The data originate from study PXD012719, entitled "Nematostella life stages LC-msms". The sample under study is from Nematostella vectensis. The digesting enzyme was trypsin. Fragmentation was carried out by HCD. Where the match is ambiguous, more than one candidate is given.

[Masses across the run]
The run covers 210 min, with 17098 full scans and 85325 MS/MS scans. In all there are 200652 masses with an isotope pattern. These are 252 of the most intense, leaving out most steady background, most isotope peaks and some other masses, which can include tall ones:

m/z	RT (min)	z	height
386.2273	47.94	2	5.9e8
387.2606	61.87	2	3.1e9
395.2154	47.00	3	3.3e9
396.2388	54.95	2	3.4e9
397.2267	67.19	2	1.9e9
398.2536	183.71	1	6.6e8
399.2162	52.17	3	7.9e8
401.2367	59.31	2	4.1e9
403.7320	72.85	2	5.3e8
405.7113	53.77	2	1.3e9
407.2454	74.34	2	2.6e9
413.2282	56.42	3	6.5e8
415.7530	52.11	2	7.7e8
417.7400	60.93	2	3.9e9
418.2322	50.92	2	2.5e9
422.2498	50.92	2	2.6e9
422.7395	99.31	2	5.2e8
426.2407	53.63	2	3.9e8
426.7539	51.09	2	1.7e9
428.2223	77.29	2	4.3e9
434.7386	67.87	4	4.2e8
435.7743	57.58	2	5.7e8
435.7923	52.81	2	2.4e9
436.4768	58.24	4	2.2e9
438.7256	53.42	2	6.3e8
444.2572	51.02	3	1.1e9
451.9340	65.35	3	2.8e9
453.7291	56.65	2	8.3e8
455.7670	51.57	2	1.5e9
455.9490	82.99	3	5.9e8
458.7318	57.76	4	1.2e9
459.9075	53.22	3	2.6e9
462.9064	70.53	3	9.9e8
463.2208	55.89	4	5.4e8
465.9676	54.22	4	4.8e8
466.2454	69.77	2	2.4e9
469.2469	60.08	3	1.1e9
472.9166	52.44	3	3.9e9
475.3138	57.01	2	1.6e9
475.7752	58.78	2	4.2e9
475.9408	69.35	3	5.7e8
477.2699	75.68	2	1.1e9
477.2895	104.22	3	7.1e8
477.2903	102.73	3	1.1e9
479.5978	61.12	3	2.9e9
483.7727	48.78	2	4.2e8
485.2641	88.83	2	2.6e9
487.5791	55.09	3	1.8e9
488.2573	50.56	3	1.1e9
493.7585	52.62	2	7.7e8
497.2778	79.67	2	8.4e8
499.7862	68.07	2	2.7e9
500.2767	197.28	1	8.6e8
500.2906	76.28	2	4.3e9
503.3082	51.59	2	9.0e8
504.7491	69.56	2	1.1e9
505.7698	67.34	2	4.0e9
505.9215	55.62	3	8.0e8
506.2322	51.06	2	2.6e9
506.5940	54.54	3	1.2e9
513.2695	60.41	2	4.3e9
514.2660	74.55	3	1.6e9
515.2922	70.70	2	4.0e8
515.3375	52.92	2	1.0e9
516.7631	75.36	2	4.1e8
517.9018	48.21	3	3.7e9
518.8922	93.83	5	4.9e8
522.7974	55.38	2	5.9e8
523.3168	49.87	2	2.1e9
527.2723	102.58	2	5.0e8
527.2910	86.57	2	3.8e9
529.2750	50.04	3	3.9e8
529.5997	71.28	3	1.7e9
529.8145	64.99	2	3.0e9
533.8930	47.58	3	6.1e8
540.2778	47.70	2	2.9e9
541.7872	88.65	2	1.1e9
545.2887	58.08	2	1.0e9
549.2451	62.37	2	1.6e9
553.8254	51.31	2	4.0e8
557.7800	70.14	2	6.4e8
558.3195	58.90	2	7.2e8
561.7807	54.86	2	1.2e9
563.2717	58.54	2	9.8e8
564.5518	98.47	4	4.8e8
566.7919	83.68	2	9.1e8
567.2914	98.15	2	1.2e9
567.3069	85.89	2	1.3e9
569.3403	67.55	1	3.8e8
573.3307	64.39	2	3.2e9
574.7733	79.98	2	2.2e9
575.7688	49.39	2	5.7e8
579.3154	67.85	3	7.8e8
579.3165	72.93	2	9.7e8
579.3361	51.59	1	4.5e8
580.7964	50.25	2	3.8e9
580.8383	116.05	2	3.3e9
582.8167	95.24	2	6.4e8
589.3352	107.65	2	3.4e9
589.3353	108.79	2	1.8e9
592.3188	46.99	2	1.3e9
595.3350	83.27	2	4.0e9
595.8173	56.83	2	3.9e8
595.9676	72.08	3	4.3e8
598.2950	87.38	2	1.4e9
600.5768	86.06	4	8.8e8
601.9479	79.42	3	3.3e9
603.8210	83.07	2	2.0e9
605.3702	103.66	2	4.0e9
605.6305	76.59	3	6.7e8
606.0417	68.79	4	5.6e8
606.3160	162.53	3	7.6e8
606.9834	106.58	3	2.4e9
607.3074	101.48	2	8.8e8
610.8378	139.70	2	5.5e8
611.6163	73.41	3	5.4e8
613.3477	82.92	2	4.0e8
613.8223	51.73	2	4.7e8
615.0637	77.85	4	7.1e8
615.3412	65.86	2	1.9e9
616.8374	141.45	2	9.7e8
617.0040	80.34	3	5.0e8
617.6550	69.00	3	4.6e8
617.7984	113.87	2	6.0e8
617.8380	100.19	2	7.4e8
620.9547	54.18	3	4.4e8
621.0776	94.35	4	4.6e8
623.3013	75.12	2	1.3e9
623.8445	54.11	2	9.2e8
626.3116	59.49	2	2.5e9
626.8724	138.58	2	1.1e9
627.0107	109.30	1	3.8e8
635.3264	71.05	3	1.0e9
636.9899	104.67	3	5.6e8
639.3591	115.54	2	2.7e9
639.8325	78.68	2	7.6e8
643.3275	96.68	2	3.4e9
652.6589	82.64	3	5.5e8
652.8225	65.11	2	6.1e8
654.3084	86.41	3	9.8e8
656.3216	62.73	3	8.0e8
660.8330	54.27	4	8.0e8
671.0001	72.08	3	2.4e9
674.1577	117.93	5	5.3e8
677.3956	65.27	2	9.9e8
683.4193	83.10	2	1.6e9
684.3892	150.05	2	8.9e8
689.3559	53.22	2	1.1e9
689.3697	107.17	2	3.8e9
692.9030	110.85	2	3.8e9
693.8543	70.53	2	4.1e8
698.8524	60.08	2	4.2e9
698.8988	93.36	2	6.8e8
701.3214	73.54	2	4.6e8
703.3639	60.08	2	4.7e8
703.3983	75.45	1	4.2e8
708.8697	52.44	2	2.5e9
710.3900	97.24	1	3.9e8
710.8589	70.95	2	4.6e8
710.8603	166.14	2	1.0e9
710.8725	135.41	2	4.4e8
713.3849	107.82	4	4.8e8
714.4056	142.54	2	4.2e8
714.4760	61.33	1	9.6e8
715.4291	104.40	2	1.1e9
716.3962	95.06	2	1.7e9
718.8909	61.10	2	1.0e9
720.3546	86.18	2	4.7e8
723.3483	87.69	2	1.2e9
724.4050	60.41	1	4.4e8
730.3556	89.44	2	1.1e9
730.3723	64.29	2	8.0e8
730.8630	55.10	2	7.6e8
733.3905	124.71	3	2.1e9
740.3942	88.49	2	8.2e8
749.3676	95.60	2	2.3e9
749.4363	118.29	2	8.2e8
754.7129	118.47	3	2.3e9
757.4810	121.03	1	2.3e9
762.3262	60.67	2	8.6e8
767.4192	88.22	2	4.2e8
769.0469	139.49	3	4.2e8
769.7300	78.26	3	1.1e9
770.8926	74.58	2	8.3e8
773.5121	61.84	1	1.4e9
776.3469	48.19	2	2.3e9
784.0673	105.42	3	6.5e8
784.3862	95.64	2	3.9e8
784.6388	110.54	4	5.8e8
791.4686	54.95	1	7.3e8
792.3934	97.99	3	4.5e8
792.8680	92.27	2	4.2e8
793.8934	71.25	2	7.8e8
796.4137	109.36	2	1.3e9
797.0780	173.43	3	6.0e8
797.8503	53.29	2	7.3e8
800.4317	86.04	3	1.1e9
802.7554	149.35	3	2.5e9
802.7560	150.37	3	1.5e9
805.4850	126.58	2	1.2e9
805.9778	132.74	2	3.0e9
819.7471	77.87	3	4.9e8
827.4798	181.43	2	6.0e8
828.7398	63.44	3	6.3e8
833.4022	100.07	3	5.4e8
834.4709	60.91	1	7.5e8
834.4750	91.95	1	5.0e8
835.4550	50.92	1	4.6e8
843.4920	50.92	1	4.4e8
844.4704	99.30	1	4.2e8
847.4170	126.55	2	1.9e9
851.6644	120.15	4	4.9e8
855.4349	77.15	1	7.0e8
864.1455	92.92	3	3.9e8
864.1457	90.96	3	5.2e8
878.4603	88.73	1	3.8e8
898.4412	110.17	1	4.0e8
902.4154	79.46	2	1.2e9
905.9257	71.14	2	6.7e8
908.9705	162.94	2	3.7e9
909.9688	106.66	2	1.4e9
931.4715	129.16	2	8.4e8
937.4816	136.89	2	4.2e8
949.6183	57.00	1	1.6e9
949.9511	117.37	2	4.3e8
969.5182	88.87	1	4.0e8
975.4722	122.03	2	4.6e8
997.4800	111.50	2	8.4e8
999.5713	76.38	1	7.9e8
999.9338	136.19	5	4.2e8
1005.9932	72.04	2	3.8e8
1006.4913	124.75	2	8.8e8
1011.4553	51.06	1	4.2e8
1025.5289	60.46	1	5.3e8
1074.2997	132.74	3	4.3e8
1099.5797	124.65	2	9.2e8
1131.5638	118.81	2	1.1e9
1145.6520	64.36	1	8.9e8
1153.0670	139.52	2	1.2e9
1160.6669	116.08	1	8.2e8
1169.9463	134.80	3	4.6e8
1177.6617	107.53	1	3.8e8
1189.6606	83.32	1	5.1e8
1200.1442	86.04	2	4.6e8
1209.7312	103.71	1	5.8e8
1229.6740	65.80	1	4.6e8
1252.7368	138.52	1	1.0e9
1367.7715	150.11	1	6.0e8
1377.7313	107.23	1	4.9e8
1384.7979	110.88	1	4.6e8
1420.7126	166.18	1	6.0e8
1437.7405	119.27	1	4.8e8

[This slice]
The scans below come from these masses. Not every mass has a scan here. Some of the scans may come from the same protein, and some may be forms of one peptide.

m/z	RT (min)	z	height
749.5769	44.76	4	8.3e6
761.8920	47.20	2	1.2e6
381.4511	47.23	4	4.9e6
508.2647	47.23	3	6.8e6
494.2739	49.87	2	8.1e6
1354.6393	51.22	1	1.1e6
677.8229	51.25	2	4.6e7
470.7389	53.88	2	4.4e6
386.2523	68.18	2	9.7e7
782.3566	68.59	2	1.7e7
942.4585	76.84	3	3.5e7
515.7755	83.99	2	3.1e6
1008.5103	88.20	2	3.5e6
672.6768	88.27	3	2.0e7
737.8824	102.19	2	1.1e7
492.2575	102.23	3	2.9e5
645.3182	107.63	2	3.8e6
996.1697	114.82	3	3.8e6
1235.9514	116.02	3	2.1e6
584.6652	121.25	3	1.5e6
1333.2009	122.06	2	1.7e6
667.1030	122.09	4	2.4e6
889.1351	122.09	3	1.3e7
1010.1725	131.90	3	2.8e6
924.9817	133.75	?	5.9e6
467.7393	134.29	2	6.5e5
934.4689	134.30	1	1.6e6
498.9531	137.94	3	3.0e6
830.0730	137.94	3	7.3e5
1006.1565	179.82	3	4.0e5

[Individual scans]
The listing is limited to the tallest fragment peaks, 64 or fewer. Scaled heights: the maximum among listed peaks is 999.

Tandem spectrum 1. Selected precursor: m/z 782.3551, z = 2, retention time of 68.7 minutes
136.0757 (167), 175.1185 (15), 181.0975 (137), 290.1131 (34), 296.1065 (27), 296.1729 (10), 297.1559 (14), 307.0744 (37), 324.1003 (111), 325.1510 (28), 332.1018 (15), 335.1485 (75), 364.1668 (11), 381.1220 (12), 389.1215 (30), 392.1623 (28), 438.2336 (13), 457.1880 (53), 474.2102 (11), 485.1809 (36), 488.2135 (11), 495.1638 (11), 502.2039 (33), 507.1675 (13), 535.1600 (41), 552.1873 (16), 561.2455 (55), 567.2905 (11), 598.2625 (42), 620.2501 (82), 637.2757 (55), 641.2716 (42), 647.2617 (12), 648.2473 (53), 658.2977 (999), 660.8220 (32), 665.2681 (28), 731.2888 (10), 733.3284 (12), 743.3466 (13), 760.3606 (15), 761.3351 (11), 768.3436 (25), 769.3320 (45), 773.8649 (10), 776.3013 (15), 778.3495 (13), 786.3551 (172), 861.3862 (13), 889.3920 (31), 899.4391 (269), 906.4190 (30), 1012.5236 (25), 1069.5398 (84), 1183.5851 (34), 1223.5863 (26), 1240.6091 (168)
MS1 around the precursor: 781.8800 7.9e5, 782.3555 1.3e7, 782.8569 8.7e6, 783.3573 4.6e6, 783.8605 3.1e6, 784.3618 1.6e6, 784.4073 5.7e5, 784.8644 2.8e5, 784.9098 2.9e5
Labelled peaks:
y1	175.1185
y2	335.1485
y4	561.2455
y5	658.2977
y6	786.3551
y7	899.4391
y8	1012.5236
y9	1069.5398
y10	1183.5851
y11	1240.6091
b2	324.1003
b3	381.1220
b4	495.1638
b5	552.1873
b6	665.2681
b7	778.3495
b8	906.4190
y5-NH3	641.2716
y6-H2O	768.3436
y6-NH3	769.3320
y11-NH3	1223.5863
b5-NH3	535.1600
b6-H2O	647.2617
b6-NH3	648.2473
b7-NH3	761.3351
b8-NH3	889.3920
a2	296.1065
a6	637.2757
internal C[Carbamidomethyl]GN	332.1018
internal C[Carbamidomethyl]GNG	389.1215
imm. Y	136.0757
Proposed peptide: YC[Carbamidomethyl]GNGILQPPEC[Carbamidomethyl]R (confidence 75%); or other (confidence 25%)

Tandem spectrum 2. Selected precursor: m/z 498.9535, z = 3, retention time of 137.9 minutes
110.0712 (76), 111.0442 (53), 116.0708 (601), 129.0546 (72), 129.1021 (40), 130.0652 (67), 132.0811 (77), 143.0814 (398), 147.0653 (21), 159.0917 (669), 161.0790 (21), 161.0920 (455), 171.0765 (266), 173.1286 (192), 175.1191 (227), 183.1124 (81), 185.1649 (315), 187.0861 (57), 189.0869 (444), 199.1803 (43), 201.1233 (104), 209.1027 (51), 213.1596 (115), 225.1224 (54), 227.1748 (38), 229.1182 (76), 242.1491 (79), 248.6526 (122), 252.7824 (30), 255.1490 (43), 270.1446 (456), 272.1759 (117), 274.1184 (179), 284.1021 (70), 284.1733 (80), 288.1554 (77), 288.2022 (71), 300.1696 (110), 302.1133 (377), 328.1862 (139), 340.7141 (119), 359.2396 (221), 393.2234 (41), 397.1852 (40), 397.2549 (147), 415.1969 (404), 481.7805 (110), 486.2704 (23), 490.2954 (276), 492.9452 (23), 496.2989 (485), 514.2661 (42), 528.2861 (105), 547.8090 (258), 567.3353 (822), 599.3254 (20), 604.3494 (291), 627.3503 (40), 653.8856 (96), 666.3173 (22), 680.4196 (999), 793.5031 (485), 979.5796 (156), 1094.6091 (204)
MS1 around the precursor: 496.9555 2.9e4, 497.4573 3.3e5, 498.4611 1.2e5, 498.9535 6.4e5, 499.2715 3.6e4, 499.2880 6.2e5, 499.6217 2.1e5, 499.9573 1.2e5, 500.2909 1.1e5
Labelled peaks:
y1	175.1191
y2	288.2022
y3	359.2396
y4	496.2989
y4^2	248.6526
y5	567.3353
y5^2	284.1733
y6	680.4196
y6^2	340.7141
y7	793.5031
y7^2	397.2549
y8	979.5796
y8^2	490.2954
y9	1094.6091
y9^2	547.8090
y10^2	604.3494
y11^2	653.8856
b2	189.0869
b3	288.1554
y8-NH3^2	481.7805
b2-H2O	171.0765
b3-H2O	270.1446
a2	161.0920
parent-H2O^3	492.9452
internal TV-CO	173.1286
internal TV-H2O	183.1124
internal VL-CO	185.1649
internal LL-CO	199.1803
internal TV	201.1233
internal AH	209.1027
internal VL	213.1596
internal LL	227.1748
internal LD	229.1182
internal WL-CO	272.1759
internal DW-CO	274.1184
internal WL	300.1696
internal DW	302.1133
internal VLD	328.1862
internal LAHA	393.2234
internal LDW	415.1969
internal VLDW	514.2661
imm. H	110.0712
imm. W	159.0917
Proposed peptide: STVLDWLLAHAIR (confidence 99%)
Protein: RNA transcription, translation and transport factor protein (NEMVEDRAFT_v1g99348, A7RZT2)

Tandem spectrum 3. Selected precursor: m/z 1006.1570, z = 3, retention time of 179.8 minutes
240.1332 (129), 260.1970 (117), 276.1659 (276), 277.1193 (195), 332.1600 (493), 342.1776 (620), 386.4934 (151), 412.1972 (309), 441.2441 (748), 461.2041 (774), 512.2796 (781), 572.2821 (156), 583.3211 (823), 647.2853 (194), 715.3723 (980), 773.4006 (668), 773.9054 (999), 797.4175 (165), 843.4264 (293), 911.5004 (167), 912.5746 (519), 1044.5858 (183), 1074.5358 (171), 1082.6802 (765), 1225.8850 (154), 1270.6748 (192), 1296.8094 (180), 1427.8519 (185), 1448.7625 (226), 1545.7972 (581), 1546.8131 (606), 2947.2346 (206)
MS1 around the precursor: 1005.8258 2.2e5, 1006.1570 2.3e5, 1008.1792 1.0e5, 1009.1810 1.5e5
Labelled peaks: no ion series assigned
Proposed peptide: no confident match

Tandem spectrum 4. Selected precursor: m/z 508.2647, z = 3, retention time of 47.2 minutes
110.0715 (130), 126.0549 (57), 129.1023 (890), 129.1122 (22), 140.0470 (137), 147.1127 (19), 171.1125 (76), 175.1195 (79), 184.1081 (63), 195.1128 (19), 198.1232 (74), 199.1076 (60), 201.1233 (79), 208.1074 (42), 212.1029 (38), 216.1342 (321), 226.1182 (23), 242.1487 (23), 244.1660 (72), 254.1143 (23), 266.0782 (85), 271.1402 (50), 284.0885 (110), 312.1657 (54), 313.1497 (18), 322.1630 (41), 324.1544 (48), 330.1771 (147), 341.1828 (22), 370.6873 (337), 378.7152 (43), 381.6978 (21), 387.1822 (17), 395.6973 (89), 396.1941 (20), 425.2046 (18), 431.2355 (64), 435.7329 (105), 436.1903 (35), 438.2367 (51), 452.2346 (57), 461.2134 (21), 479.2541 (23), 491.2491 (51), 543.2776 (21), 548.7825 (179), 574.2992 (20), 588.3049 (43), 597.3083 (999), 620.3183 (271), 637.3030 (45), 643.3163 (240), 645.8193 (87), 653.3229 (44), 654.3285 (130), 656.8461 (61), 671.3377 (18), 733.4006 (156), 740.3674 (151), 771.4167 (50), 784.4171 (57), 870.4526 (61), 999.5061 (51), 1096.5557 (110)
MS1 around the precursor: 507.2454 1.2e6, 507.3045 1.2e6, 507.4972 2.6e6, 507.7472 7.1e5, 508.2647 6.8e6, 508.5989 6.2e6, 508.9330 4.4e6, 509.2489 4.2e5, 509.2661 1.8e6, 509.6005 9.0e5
Labelled peaks:
y1	175.1195
y3	436.1903
y5	620.3183
y6	733.4006
y7	870.4526
y7^2	435.7329
y8	999.5061
y9	1096.5557
y9^2	548.7825
y10^2	597.3083
y11^2	654.3285
y12^3	479.2541
b2	216.1342
b3	330.1771
b6	653.3229
b7^2	395.6973
b8^2	452.2346
y8-H2O^2	491.2491
y10-H2O^2	588.3049
y11-NH3^2	645.8193
b2-H2O	198.1232
b2-NH3	199.1076
b3-H2O	312.1657
b3-NH3	313.1497
b7-NH3^2	387.1822
internal NP-CO	184.1081
internal PP	195.1128
internal NP	212.1029
internal PPE	324.1544
internal PPEH	461.2134
internal PPEHL	574.2992
imm. H	110.0715
imm. R	129.1122
Proposed peptide: SKNPPEHLIATC[Carbamidomethyl]R (confidence 99%)
Protein: C-factor (NEMVEDRAFT_v1g175823, A7SZQ8)

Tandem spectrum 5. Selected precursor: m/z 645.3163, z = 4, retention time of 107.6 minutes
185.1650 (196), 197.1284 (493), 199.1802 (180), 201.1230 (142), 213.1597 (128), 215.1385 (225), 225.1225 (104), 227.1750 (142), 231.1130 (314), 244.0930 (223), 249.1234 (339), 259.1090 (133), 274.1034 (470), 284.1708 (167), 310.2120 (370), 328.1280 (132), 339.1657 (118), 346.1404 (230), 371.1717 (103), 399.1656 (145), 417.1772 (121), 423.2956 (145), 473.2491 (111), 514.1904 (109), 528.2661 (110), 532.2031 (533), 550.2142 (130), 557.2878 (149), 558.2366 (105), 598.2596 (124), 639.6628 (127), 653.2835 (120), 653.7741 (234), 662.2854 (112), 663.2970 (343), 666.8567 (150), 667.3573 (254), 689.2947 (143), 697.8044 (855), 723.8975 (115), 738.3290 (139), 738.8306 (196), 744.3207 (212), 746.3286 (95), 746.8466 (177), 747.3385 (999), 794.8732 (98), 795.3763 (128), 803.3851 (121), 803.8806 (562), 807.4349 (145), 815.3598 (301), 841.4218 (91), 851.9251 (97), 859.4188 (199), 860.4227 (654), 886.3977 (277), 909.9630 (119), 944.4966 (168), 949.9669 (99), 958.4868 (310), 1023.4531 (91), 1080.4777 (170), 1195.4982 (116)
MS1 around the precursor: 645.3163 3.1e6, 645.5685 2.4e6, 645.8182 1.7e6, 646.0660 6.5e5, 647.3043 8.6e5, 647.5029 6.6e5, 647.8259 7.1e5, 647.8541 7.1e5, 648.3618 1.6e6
Labelled peaks: no ion series assigned
Proposed peptide: none found

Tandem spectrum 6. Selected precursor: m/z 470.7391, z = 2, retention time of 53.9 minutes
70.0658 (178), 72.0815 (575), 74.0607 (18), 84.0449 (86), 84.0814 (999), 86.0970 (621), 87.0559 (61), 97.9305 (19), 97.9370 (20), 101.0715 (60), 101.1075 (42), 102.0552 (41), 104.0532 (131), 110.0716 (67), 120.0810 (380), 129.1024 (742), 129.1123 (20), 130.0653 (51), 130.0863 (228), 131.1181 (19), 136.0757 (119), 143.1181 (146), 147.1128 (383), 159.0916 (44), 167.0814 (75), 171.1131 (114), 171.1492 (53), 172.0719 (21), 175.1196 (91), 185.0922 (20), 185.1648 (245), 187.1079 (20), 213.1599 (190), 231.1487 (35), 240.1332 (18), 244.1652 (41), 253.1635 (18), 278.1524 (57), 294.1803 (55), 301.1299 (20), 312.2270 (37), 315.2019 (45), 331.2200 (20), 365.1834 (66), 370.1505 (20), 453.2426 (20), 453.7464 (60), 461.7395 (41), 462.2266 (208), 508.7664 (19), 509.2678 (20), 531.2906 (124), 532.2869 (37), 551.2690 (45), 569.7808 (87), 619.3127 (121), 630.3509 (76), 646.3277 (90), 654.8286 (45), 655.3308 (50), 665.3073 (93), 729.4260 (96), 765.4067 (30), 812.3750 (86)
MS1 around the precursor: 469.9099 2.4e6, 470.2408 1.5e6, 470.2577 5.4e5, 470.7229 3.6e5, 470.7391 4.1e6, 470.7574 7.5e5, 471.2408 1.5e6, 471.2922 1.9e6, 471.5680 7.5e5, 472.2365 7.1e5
Labelled peaks:
y1	147.1128
y2	278.1524
y3	365.1834
y4	551.2690
y5	665.3073
y6	812.3750
y1-H2O	129.1024
y1-NH3	130.0863
a1	101.1075
parent-NH3^2	462.2266
imm. K-NH3	84.0814
imm. N	87.0559
imm. M	104.0532
imm. F	120.0810
imm. W	159.0916
Proposed peptide: KFNWSMK (confidence 99%)
Protein: Ribosomal protein L37 (NEMVEDRAFT_v1g244518, A7SDI8)

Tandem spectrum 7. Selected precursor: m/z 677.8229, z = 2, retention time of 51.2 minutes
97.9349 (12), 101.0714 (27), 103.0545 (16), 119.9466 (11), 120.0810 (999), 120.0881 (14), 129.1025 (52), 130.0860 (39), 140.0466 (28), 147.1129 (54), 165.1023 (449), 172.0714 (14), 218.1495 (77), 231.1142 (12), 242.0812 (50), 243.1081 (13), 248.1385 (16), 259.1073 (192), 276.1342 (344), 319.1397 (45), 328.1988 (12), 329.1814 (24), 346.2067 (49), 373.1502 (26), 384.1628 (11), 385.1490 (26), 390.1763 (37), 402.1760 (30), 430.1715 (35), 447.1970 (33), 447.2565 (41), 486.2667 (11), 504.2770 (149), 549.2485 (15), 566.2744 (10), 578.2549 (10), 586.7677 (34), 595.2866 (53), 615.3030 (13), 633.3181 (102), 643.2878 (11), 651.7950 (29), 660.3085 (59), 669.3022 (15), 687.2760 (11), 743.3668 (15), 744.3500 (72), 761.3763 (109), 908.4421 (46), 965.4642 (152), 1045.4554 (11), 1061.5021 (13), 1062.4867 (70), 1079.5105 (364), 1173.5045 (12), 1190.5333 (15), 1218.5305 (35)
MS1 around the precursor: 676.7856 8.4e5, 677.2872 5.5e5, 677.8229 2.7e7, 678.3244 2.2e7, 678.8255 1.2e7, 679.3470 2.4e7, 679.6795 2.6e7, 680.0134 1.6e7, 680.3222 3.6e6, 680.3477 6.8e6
Labelled peaks:
y1	147.1129
y2	218.1495
y3	346.2067
y4	447.2565
y5	504.2770
y6	633.3181
y7	761.3763
y8	908.4421
y9	965.4642
y10	1079.5105
b2	276.1342
b3	390.1763
b4	447.1970
y1-H2O	129.1025
y1-NH3	130.0860
y3-H2O	328.1988
y3-NH3	329.1814
y5-H2O	486.2667
y6-H2O	615.3030
y7-H2O	743.3668
y7-NH3	744.3500
y10-H2O	1061.5021
y10-NH3	1062.4867
y11-H2O^2	595.2866
b2-NH3	259.1073
b3-NH3	373.1502
b4-NH3	430.1715
a2	248.1385
parent-NH3^2	669.3022
internal NG	172.0714
internal QN	243.1081
internal NGF	319.1397
imm. Q	101.0714
imm. F	120.0810
Proposed peptide: FQNGFQEGTQAK (confidence 99%)
Protein: Ribosomal protein L37 (NEMVEDRAFT_v1g244518, A7SDI8)

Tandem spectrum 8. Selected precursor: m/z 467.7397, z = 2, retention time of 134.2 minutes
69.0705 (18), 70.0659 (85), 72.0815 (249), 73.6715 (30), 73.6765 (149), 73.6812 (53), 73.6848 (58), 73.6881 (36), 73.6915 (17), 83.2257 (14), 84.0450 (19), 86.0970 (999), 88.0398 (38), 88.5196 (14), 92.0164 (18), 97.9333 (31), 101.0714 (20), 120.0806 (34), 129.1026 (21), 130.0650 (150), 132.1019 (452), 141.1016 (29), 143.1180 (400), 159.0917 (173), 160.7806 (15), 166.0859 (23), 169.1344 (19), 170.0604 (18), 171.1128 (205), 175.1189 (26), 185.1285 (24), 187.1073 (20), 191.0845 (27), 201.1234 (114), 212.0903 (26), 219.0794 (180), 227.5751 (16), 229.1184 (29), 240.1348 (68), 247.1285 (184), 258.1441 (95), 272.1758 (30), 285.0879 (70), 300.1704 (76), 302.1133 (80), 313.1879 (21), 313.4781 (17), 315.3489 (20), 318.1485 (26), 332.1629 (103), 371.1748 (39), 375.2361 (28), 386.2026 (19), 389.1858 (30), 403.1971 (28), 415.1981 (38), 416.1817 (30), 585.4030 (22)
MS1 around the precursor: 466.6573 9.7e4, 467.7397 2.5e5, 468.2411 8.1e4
Labelled peaks:
y1	132.1019
y2	247.1285
b2	171.1128
b3	258.1441
b4	389.1858
y2-H2O	229.1184
y3-H2O	415.1981
b3-H2O	240.1348
b4-H2O	371.1748
a2	143.1180
internal VS	187.1073
internal SM-CO	191.0845
internal SM	219.0794
internal LW-CO	272.1758
internal LW	300.1704
internal WD	302.1133
internal VSM	318.1485
internal SML	332.1629
imm. V	72.0815
imm. L/I	86.0970
imm. D	88.0398
imm. W	159.0917
Proposed peptide: AVSMLWDI (confidence 95%)
Protein: Succinate dehydrogenase [ubiquinone] cytochrome b small subunit (NEMVEDRAFT_v1g90548, A7RR14)

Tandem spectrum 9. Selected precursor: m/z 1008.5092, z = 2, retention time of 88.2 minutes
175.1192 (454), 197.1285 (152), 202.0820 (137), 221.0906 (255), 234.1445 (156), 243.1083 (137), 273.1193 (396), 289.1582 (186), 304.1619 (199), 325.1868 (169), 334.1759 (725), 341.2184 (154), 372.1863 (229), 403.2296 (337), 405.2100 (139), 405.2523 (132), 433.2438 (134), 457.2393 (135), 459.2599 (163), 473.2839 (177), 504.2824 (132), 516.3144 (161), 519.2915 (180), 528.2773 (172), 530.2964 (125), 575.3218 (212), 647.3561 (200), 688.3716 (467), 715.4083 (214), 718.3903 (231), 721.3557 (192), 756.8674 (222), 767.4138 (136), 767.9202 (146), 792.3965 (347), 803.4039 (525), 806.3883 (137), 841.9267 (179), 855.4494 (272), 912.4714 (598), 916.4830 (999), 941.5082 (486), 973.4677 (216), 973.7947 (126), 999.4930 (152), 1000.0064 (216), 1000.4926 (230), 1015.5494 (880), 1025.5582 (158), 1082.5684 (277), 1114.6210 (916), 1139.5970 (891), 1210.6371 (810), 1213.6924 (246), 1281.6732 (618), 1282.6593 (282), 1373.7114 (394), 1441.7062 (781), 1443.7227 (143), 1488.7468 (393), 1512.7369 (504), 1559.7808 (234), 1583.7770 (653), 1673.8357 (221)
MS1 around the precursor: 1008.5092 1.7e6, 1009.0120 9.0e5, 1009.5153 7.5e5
Labelled peaks:
y1	175.1192
y2	304.1619
y3	403.2296
y4	516.3144
y5	647.3561
y6	718.3903
y7	855.4494
y8	912.4714
y9	1025.5582
y10	1082.5684
y11	1139.5970
y12	1210.6371
y13	1281.6732
y14	1441.7062
y14^2	721.3557
y15	1512.7369
y15^2	756.8674
y16	1583.7770
y16^2	792.3965
y17^2	841.9267
b2	221.0906
b3	334.1759
b4	433.2438
b5	504.2824
b6	575.3218
b8	806.3883
a4	405.2523
parent-NH3^2	1000.0064
internal GLVA	341.2184
Proposed peptide: YGLVAAC[Carbamidomethyl]AAGGLGHAMIVER (confidence 99%)
Protein: Trifunctional enzyme subunit beta, mitochondrial (NEMVEDRAFT_v1g120584, A7SJI9)

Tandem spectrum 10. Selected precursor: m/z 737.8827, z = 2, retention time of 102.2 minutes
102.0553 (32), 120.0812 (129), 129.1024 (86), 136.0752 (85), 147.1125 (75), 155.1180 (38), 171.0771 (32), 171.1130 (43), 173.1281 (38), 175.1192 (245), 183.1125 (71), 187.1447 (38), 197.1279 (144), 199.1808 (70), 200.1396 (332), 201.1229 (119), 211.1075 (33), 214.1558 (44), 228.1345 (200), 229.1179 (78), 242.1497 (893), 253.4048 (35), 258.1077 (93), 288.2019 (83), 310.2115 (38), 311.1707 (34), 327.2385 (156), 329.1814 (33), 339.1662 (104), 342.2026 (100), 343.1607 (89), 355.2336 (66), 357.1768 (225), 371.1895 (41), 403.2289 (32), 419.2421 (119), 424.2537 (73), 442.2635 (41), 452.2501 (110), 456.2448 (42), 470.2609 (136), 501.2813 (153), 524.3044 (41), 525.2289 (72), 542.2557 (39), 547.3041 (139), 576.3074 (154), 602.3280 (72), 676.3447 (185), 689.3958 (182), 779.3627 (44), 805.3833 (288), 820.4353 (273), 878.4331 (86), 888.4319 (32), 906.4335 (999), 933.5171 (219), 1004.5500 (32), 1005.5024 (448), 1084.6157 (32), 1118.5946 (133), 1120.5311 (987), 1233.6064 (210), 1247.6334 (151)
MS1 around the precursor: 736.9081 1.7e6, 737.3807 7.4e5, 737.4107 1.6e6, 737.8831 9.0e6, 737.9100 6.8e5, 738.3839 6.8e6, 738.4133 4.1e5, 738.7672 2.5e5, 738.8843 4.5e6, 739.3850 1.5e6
Labelled peaks:
y1	175.1192
y2	288.2019
y3	419.2421
y4	547.3041
y5	676.3447
y6	805.3833
y7	906.4335
y8	1005.5024
y9	1120.5311
y10	1233.6064
b3	242.1497
b4	355.2336
b5	470.2609
y7-H2O	888.4319
b5-H2O	452.2501
a3	214.1558
a4	327.2385
a5	442.2635
internal GL	171.1130
internal VT-CO	173.1281
internal VT-H2O	183.1125
internal VT	201.1229
internal LD	229.1179
internal EQ	258.1077
internal LLD	342.2026
imm. E	102.0553
Proposed peptide: AGLLDVTEEQMIR (confidence 99%)
Protein: C-factor (NEMVEDRAFT_v1g175823, A7SZQ8)

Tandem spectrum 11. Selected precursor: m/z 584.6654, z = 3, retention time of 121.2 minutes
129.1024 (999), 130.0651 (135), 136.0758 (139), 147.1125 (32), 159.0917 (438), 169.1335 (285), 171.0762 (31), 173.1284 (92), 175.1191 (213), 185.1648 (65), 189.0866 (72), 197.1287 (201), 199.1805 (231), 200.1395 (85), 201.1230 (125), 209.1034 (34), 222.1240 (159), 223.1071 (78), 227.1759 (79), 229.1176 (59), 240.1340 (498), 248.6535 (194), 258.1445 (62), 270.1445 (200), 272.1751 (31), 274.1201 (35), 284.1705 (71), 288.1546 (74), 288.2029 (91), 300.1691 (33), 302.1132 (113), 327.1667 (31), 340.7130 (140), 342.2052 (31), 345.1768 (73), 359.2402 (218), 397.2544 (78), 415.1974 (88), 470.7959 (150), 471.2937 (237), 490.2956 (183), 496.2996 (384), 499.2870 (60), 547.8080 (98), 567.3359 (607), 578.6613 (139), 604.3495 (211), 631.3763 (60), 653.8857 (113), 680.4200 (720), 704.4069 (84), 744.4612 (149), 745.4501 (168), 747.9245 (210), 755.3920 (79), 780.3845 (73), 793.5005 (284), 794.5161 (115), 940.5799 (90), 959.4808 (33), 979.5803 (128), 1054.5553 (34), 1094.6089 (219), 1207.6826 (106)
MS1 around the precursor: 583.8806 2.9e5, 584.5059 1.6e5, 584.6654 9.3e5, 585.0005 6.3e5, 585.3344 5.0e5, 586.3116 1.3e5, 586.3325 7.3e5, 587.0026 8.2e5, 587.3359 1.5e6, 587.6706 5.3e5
Compared with scan 2, the neutral mass is about 257.14 Da heavier. Shared peaks include that scan's y7, y7^2, y8, y8^2, y9, y9^2, y10^2 and y11^2.
Labelled peaks:
y1	175.1191
y2	288.2029
y3	359.2402
y4	496.2996
y4^2	248.6535
y5	567.3359
y5^2	284.1705
y6	680.4200
y6^2	340.7130
y7	793.5005
y7^2	397.2544
y8	979.5803
y8^2	490.2956
y9	1094.6089
y9^2	547.8080
y10	1207.6826
y10^2	604.3495
y11^2	653.8857
y12^2	704.4069
y13^2	747.9245
b2	258.1445
b3	345.1768
b8	959.4808
b2-H2O	240.1340
b3-H2O	327.1667
b7-H2O	755.3920
b9-H2O	1054.5553
parent-H2O^3	578.6613
internal ST-H2O	171.0762
internal TV-CO	173.1284
internal ST	189.0866
internal LL-CO	199.1805
internal TV	201.1230
internal AH	209.1034
internal LL	227.1759
internal LD	229.1176
internal STV-H2O	270.1445
internal WL-CO	272.1751
internal DW-CO	274.1201
internal STV	288.1546
internal WL	300.1691
internal DW	302.1132
internal LDW	415.1974
imm. W	159.0917
Proposed peptide: EKSTVLDWLLAHAIR (confidence 99%)
Protein: RNA transcription, translation and transport factor protein (NEMVEDRAFT_v1g99348, A7RZT2)

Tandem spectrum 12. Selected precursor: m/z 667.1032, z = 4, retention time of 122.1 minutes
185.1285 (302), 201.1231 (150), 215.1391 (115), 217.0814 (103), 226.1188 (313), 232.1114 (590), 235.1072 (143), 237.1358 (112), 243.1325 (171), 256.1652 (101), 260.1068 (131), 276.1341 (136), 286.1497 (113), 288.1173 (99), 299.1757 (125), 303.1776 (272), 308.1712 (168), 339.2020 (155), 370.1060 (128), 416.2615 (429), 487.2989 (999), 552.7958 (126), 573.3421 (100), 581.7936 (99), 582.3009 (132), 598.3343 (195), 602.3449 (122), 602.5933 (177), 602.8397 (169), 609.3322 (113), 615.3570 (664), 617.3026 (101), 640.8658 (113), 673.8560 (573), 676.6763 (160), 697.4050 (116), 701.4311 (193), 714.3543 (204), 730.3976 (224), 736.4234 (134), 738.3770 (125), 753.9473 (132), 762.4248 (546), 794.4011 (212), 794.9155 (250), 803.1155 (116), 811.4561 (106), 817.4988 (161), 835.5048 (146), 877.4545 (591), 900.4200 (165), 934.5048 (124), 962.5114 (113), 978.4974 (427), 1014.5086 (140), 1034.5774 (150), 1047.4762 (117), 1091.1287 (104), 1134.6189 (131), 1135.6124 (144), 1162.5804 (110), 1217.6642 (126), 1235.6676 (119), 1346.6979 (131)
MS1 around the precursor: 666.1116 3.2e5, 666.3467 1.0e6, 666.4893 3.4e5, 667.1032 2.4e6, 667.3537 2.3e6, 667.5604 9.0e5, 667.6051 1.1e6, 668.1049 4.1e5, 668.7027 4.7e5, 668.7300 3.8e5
Labelled peaks:
y2	303.1776
y3	416.2615
y4	487.2989
y5	615.3570
y6	762.4248
y7	877.4545
y8	978.4974
b2	185.1285
b3	256.1652
b10^2	552.7958
b11	1217.6642
b11^2	609.3322
b12	1346.6979
b12^2	673.8560
b13^2	730.3976
b14^2	794.9155
y2-NH3	286.1497
y5-NH3	598.3343
internal VT	201.1231
internal LE-CO	215.1391
internal TD	217.0814
internal LE	243.1325
internal FQ	276.1341
Proposed peptide: LAAENQNLHLLELEVTDFQAIQR (confidence 99%)
Protein: C-factor (NEMVEDRAFT_v1g175823, A7SZQ8)

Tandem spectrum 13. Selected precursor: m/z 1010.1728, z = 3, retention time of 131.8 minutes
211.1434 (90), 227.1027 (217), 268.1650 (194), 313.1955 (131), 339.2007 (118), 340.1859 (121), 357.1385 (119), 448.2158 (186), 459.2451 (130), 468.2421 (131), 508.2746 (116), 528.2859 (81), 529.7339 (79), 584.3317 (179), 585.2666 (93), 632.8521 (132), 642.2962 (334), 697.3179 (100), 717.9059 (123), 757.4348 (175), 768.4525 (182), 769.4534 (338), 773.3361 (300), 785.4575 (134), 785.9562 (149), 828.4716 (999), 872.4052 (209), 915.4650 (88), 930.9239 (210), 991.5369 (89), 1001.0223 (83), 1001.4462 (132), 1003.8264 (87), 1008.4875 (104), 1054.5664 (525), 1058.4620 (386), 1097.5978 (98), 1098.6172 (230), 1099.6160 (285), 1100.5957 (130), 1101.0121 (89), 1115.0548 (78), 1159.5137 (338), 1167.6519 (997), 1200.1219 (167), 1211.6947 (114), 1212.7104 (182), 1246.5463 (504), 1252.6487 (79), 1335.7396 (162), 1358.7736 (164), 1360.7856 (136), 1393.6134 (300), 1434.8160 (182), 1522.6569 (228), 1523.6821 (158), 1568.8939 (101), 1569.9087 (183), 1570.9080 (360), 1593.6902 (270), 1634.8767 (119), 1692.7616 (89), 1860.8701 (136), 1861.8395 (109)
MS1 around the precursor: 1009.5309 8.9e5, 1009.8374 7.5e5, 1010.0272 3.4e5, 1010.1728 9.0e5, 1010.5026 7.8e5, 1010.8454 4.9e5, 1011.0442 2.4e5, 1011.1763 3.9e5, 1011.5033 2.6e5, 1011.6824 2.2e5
Labelled peaks:
y4	448.2158
y5	585.2666
y6	642.2962
y7	773.3361
y8	872.4052
y9	1001.4462
y10	1058.4620
y10^2	529.7339
y11	1159.5137
y12	1246.5463
y13	1393.6134
y13^2	697.3179
y14	1522.6569
y15	1593.6902
y16	1692.7616
y18	1860.8701
y18^2	930.9239
b7	785.4575
b9^2	528.2859
b7-NH3	768.4525
internal PAV	268.1650
internal PAVA	339.2007
internal PAVAE	468.2421
Proposed peptide: LRPSFLAPE[Carboxy]LPAVAEFSTGEVMGHSADR (confidence 85%); or other (confidence 15%)
Protein: Trifunctional enzyme subunit beta, mitochondrial (NEMVEDRAFT_v1g120584, A7SJI9)

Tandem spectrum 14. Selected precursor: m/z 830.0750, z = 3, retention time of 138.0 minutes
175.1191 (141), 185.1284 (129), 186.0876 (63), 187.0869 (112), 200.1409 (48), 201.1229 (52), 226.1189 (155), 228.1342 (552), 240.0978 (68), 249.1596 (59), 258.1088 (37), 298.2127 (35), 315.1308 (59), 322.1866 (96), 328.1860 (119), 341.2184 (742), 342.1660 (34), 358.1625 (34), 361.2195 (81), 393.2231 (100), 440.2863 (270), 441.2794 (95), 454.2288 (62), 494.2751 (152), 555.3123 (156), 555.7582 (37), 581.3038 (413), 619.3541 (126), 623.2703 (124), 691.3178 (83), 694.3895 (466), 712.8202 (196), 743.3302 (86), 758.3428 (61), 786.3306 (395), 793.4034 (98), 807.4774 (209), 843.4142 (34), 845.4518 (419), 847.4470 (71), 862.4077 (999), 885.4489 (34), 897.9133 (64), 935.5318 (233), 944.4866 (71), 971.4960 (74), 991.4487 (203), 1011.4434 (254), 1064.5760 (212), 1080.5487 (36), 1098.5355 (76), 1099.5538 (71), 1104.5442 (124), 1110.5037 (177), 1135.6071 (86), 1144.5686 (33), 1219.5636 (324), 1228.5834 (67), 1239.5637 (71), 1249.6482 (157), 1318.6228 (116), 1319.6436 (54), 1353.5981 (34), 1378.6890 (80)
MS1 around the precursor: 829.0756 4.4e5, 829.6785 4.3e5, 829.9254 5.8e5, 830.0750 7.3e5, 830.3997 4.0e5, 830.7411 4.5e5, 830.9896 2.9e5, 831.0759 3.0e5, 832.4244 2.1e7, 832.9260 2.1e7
Labelled peaks: no ion series assigned
Proposed peptide: no confident match

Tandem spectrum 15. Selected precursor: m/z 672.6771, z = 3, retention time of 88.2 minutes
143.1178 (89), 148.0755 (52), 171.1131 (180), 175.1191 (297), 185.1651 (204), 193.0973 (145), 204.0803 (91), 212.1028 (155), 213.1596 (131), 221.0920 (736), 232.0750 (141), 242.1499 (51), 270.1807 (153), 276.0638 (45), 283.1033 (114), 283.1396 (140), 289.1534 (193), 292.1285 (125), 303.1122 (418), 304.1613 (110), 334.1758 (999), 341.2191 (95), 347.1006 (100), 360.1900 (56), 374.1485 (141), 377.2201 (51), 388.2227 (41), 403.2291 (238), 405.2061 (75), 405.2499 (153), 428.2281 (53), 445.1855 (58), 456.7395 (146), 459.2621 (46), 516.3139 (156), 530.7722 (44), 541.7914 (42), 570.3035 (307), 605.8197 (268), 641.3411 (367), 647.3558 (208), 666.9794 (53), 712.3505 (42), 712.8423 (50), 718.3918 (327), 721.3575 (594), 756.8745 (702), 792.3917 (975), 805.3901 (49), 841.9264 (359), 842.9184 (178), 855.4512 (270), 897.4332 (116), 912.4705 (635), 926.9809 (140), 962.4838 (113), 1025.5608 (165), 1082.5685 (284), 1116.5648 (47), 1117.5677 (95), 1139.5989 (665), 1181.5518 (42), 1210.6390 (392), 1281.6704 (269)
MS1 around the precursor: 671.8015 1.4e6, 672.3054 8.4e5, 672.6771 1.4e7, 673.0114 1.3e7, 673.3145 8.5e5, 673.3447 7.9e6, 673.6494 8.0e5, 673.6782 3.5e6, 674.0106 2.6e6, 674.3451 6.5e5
Same neutral mass as scan 9, in a different charge state and at about the same time. Shared peaks include that scan's y10, y11, y12, y13, y14^2, y15^2, y16^2 and y17^2.
Labelled peaks:
y1	175.1191
y2	304.1613
y3	403.2291
y4	516.3139
y5	647.3558
y6	718.3918
y7	855.4512
y7^2	428.2281
y8	912.4705
y8^2	456.7395
y9	1025.5608
y10	1082.5685
y10^2	541.7914
y11	1139.5989
y11^2	570.3035
y12	1210.6390
y12^2	605.8197
y13	1281.6704
y13^2	641.3411
y14^2	721.3575
y15^2	756.8745
y16^2	792.3917
y17^2	841.9264
y19^2	926.9809
b2	221.0920
b3	334.1758
y14-H2O^2	712.3505
y14-NH3^2	712.8423
a2	193.0973
internal GL-CO	143.1178
internal GL	171.1131
internal LV-CO	185.1651
internal AC[Carbamidomethyl]-CO	204.0803
internal LV	213.1596
internal AC[Carbamidomethyl]	232.0750
internal VAA	242.1499
internal GLV	270.1807
internal AAC[Carbamidomethyl]	303.1122
internal GLVA	341.2191
internal AAC[Carbamidomethyl]A	374.1485
Proposed peptide: YGLVAAC[Carbamidomethyl]AAGGLGHAMIVER (confidence 99%)
Protein: Trifunctional enzyme subunit beta, mitochondrial (NEMVEDRAFT_v1g120584, A7SJI9)

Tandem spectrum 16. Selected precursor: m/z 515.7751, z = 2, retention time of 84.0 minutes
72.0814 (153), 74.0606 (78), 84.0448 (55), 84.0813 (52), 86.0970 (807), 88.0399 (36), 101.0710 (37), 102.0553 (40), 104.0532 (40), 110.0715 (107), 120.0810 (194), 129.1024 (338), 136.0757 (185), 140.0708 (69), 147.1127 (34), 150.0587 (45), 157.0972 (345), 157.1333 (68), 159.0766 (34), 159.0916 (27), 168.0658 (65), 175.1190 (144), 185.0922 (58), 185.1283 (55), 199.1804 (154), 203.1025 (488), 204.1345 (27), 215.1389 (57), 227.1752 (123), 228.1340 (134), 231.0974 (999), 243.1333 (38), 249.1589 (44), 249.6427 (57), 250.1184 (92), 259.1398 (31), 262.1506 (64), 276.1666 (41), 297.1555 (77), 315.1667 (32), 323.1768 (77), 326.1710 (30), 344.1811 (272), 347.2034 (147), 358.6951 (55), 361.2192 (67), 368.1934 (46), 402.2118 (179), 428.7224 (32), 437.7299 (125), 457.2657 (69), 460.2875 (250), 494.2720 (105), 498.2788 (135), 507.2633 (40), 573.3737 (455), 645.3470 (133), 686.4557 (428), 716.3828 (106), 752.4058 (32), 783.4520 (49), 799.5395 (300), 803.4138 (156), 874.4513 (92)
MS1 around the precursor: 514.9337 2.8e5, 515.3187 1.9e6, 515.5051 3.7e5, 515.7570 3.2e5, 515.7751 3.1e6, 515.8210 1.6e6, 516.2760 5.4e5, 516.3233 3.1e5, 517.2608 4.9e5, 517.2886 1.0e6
Labelled peaks:
y1	175.1190
y2	262.1506
y3	361.2192
y4	498.2788
y4^2	249.6427
y5	645.3470
y5^2	323.1768
y6	716.3828
y6^2	358.6951
y7	803.4138
y7^2	402.2118
y8	874.4513
y8^2	437.7299
b1	157.0972
b2	228.1340
b3	315.1667
b8^2	428.7224
b3-H2O	297.1555
b4-H2O	368.1934
a1	129.1024
parent-NH3^2	507.2633
internal AS	159.0766
imm. V	72.0814
imm. L/I	86.0970
imm. H	110.0715
imm. F	120.0810
Proposed peptide: [Carbamyl]-LASAFHVSR (confidence 80%); or other (confidence 20%)
Protein: Trifunctional enzyme subunit beta, mitochondrial (NEMVEDRAFT_v1g120584, A7SJI9), if the peptide is right

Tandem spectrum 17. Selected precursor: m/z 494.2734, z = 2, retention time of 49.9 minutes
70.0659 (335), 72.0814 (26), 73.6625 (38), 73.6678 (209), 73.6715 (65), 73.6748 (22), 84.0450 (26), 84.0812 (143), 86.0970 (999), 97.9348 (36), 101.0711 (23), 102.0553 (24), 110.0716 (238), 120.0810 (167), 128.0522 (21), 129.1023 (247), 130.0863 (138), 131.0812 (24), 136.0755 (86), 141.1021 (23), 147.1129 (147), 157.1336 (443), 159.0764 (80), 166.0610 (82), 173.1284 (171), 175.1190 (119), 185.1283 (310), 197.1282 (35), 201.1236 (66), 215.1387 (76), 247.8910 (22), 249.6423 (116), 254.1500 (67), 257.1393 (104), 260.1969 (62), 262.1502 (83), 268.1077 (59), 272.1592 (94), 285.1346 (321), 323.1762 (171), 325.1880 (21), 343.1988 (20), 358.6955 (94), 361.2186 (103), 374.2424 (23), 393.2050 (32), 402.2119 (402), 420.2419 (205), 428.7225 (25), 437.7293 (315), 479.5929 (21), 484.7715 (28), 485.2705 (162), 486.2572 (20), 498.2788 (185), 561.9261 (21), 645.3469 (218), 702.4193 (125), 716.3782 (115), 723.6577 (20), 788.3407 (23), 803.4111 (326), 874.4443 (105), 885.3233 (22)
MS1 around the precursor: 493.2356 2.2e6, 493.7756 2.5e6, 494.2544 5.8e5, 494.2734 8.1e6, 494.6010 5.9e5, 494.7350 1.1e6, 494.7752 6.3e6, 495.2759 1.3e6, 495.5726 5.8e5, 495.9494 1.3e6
Labelled peaks:
y1	175.1190
y2	262.1502
y3	361.2186
y4	498.2788
y4^2	249.6423
y5	645.3469
y5^2	323.1762
y6	716.3782
y6^2	358.6955
y7	803.4111
y7^2	402.2119
y8	874.4443
y8^2	437.7293
b2	185.1283
b3	272.1592
b4	343.1988
y7-H2O^2	393.2050
y8-H2O^2	428.7225
b3-H2O	254.1500
b4-H2O	325.1880
a2	157.1336
parent-H2O^2	485.2705
internal AS-CO	131.0812
internal AS	159.0764
internal FH-CO	257.1393
internal FH	285.1346
imm. V	72.0814
imm. L/I	86.0970
imm. H	110.0716
imm. F	120.0810
Proposed peptide: LASAFHVSR (confidence 99%)
Protein: Trifunctional enzyme subunit beta, mitochondrial (NEMVEDRAFT_v1g120584, A7SJI9)

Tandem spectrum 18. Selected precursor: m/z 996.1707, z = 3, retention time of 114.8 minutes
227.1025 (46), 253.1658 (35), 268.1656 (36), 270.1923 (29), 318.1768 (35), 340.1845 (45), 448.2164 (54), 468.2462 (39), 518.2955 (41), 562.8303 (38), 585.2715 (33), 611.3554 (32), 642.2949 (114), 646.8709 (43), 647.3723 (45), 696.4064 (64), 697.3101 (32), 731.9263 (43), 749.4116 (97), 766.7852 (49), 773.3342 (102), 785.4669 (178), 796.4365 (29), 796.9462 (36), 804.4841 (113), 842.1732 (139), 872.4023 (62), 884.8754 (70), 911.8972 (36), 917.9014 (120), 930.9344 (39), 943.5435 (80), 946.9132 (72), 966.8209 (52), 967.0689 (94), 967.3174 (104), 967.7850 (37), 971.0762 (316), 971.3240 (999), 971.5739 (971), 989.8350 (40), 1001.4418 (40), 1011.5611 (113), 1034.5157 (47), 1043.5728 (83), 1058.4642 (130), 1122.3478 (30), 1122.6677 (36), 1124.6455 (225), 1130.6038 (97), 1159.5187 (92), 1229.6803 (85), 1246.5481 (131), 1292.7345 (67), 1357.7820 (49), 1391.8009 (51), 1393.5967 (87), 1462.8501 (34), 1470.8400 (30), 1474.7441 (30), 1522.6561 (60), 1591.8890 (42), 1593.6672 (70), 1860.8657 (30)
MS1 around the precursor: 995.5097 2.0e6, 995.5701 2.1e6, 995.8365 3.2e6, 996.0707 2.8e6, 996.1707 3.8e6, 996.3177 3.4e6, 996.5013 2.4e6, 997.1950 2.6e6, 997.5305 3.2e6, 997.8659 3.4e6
Labelled peaks:
y4	448.2164
y5	585.2715
y6	642.2949
y7	773.3342
y8	872.4023
y9	1001.4418
y10	1058.4642
y11	1159.5187
y12	1246.5481
y13	1393.5967
y13^2	697.3101
y14	1522.6561
y15	1593.6672
y18	1860.8657
y18^2	930.9344
b2	270.1923
b7	785.4669
b9	1011.5611
b10	1124.6455
b10^2	562.8303
b11^2	611.3554
b12	1292.7345
b12^2	646.8709
b13	1391.8009
b13^2	696.4064
b14	1462.8501
b14^2	731.9263
b15	1591.8890
b15^2	796.4365
b2-NH3	253.1658
parent-NH3^3	989.8350
internal PAV	268.1656
internal PEL	340.1845
internal PAVAE	468.2462
b12^2 M+1	647.3723
Proposed peptide: LRPSFLAPELPAVAEFSTGEVMGHSADR picked at isotope +2 (confidence 99%)
Protein: Trifunctional enzyme subunit beta, mitochondrial (NEMVEDRAFT_v1g120584, A7SJI9)

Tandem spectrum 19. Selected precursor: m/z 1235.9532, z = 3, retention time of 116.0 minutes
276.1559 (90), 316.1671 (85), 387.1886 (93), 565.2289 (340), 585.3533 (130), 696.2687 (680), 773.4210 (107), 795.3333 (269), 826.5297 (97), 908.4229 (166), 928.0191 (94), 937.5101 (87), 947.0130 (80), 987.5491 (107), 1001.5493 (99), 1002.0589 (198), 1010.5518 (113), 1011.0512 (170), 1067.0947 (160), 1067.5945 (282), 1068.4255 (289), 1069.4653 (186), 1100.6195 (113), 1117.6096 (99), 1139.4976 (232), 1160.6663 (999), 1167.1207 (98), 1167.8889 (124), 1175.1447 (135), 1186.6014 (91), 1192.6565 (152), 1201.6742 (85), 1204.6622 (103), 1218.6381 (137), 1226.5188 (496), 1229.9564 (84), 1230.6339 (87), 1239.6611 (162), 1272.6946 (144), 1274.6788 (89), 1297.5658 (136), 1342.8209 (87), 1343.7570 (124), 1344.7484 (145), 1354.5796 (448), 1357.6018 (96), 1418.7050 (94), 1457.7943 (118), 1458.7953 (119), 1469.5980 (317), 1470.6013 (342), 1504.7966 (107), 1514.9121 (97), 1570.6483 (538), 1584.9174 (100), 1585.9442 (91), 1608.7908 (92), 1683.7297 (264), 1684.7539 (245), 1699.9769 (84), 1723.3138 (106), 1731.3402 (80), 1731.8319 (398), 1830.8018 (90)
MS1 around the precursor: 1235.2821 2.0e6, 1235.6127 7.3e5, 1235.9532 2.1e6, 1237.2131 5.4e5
Labelled peaks:
y2	276.1559
y4	565.2289
y5	696.2687
y6	795.3333
y7	908.4229
y9	1139.4976
y10	1226.5188
y11	1297.5658
y12	1354.5796
y13	1469.5980
y14	1570.6483
y15	1683.7297
y16	1830.8018
y32^2	1731.3402
b7	826.5297
b15	1584.9174
b19^2	1010.5518
b20^2	1067.0947
b21^2	1117.6096
b22^2	1175.1447
y3-H2O	387.1886
b18-H2O^2	928.0191
b19-H2O^2	1001.5493
b19-NH3^2	1002.0589
b24-NH3^2	1230.6339
internal PAF	316.1671
internal PAFIR	585.3533
b19^2 M+1	1011.0512
b20^2 M+1	1067.5945
y13 M+1	1470.6013
y32^2 M+1	1731.8319
Proposed peptide: LKPAFIRPFGTITAANSSFLTDGASAC[Carbamidomethyl]LVMC[Carbamidomethyl]EEK picked at isotope +3 (confidence 70%); or LKPAFIRPFGTITAAN[Deamidated]SSFLTDGASAC[Carbamidomethyl]LVMC[Carbamidomethyl]EEK picked at isotope +2 (confidence 20%)
A deamidated peptide is hard to tell from a heavier isotope of the unmodified one.
Protein: Trifunctional enzyme subunit beta, mitochondrial (NEMVEDRAFT_v1g120584, A7SJI9)

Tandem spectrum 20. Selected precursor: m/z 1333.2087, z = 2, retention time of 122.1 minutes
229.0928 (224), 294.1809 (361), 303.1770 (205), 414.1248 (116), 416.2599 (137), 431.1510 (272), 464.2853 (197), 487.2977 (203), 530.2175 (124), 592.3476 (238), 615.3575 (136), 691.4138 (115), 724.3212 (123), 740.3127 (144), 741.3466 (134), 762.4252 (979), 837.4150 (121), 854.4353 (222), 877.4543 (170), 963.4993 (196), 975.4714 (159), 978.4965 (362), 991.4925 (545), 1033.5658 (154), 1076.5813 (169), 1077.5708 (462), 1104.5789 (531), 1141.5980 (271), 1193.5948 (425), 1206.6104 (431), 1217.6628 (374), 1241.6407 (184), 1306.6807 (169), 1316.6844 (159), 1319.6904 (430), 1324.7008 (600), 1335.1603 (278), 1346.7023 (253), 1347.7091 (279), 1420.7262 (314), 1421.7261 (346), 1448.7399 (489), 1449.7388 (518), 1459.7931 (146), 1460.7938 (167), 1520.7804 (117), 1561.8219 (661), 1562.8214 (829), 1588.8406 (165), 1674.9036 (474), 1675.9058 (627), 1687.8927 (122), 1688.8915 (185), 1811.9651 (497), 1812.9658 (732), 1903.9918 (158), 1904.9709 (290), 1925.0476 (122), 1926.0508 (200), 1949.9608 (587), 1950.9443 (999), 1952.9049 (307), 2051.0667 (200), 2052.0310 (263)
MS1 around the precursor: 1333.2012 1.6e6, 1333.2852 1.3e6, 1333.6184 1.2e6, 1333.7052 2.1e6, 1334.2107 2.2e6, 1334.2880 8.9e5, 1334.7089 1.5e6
The same neutral mass as scan 12, in a different charge state and at about the same time. Recurring here: scan 12's b12, y2, y3, y4, y5, y6, y7 and y8.
Labelled peaks:
y2	303.1770
y3	416.2599
y4	487.2977
y5	615.3575
y6	762.4252
y7	877.4543
y8	978.4965
y9	1077.5708
y10	1206.6104
y11	1319.6904
y12	1448.7399
y13	1561.8219
y14	1674.9036
y15	1811.9651
y16	1925.0476
b7	741.3466
b8	854.4353
b9	991.4925
b10	1104.5789
b11	1217.6628
b12	1346.7023
b13	1459.7931
b14	1588.8406
b15	1687.8927
b17	1903.9918
b18	2051.0667
b7-NH3	724.3212
b8-NH3	837.4150
a9	963.4993
a10	1076.5813
parent-NH3^2	1324.7008
b12 M+1	1347.7091
y12 M+1	1449.7388
b13 M+1	1460.7938
y13 M+1	1562.8214
y14 M+1	1675.9058
b15 M+1	1688.8915
y15 M+1	1812.9658
y16 M+1	1926.0508
Proposed peptide: LAAENQNLHLLELEVTDFQAIQR (confidence 90%)
Protein: C-factor (NEMVEDRAFT_v1g175823, A7SZQ8)

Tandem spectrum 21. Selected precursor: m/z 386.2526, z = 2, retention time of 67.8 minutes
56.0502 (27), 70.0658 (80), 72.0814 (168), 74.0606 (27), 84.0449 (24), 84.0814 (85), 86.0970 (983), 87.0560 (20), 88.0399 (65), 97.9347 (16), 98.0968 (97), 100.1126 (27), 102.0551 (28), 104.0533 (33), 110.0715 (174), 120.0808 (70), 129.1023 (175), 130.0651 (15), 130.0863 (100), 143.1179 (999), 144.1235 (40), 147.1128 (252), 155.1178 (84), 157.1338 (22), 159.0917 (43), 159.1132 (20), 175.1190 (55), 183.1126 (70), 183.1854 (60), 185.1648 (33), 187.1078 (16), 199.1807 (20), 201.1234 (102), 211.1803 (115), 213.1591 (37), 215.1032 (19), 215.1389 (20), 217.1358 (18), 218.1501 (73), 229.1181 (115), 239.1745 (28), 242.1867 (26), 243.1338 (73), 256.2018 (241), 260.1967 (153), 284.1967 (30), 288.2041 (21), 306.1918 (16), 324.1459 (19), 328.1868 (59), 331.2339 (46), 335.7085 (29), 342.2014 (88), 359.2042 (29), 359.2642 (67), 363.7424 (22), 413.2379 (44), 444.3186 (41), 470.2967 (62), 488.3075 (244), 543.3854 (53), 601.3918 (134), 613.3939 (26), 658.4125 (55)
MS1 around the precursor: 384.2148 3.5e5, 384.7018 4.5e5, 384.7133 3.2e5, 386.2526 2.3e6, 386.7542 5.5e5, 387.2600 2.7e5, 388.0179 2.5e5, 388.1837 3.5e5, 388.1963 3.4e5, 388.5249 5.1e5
Labelled peaks:
y1	147.1128
y2	260.1967
y3	331.2339
y5	543.3854
y6	658.4125
b2	229.1181
b3	342.2014
y1-H2O	129.1023
y1-NH3	130.0863
y2-H2O	242.1867
a2	201.1234
internal IVA	284.1967
internal DIV	328.1868
imm. V	72.0814
imm. K-NH3	84.0814
imm. L/I	86.0970
imm. D	88.0399
Proposed peptide: LDIVALK (confidence 65%); or LDIVLAK (confidence 15%); or VLDLALK (confidence 15%)
The fragments do not clearly separate these candidates.
Protein: RRM domain-containing protein (NEMVEDRAFT_v1g85286, A7RKX3), if the peptide is right

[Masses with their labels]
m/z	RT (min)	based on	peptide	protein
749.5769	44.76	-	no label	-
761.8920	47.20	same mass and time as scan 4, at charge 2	SKNPPEHLIATC[Carbamidomethyl]R	C-factor (A7SZQ8)
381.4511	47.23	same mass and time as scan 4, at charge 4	SKNPPEHLIATC[Carbamidomethyl]R	C-factor (A7SZQ8)
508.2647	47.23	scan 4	SKNPPEHLIATC[Carbamidomethyl]R	C-factor (A7SZQ8)
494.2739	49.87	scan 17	LASAFHVSR	Trifunctional enzyme subunit beta, mitochondrial (A7SJI9)
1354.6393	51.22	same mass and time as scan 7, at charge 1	FQNGFQEGTQAK	Ribosomal protein L37 (A7SDI8)
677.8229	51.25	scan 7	FQNGFQEGTQAK	Ribosomal protein L37 (A7SDI8)
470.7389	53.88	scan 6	KFNWSMK	Ribosomal protein L37 (A7SDI8)
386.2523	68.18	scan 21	LDIVALK (uncertain)	RRM domain-containing protein (A7RKX3), if the peptide is right
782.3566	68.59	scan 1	YC[Carbamidomethyl]GNGILQPPEC[Carbamidomethyl]R (uncertain)	-
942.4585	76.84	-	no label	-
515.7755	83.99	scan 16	[Carbamyl]-LASAFHVSR (uncertain)	Trifunctional enzyme subunit beta, mitochondrial (A7SJI9), if the peptide is right
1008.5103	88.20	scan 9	YGLVAAC[Carbamidomethyl]AAGGLGHAMIVER	Trifunctional enzyme subunit beta, mitochondrial (A7SJI9)
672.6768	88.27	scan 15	YGLVAAC[Carbamidomethyl]AAGGLGHAMIVER	Trifunctional enzyme subunit beta, mitochondrial (A7SJI9)
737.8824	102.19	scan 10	AGLLDVTEEQMIR	C-factor (A7SZQ8)
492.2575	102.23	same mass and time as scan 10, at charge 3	AGLLDVTEEQMIR	C-factor (A7SZQ8)
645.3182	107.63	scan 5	no label	-
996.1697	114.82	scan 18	LRPSFLAPELPAVAEFSTGEVMGHSADR picked at isotope +2	Trifunctional enzyme subunit beta, mitochondrial (A7SJI9)
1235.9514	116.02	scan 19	LKPAFIRPFGTITAANSSFLTDGASAC[Carbamidomethyl]LVMC[Carbamidomethyl]EEK picked at isotope +3 (uncertain)	Trifunctional enzyme subunit beta, mitochondrial (A7SJI9)
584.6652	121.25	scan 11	EKSTVLDWLLAHAIR	RNA transcription, translation and transport factor protein (A7RZT2)
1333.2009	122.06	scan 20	LAAENQNLHLLELEVTDFQAIQR	C-factor (A7SZQ8)
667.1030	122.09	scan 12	LAAENQNLHLLELEVTDFQAIQR	C-factor (A7SZQ8)
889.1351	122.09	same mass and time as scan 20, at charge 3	LAAENQNLHLLELEVTDFQAIQR	C-factor (A7SZQ8)
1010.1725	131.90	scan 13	LRPSFLAPE[Carboxy]LPAVAEFSTGEVMGHSADR	Trifunctional enzyme subunit beta, mitochondrial (A7SJI9)
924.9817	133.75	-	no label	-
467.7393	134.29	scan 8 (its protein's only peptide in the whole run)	AVSMLWDI	Succinate dehydrogenase [ubiquinone] cytochrome b small subunit (A7RR14) (rests on one peptide)
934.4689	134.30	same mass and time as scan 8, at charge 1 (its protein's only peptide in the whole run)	AVSMLWDI	Succinate dehydrogenase [ubiquinone] cytochrome b small subunit (A7RR14) (rests on one peptide)
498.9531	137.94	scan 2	STVLDWLLAHAIR	RNA transcription, translation and transport factor protein (A7RZT2)
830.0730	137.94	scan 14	no label	-
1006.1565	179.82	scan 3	no label	-

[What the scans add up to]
- Scans 2 and 11: 2 peptides of RNA transcription, translation and transport factor protein (NEMVEDRAFT_v1g99348, A7RZT2). These scans cover residues 75-89 of its 236 residues.
- Scans 4, 10, 12 and 20: 3 peptides of C-factor (NEMVEDRAFT_v1g175823, A7SZQ8). These scans cover residues 28-40, 53-75 and 102-114 of its 254 residues.
- Scans 6 and 7: 2 peptides of Ribosomal protein L37 (NEMVEDRAFT_v1g244518, A7SDI8). These scans cover residues 46-52 and 74-85 of its 100 residues.
- Scans 9, 13, 15, 17, 18 and 19: 4 peptides of Trifunctional enzyme subunit beta, mitochondrial (NEMVEDRAFT_v1g120584, A7SJI9). These scans cover residues 164-200, 255-288 and 415-434 of its 437 residues. Scan 16 may belong here too.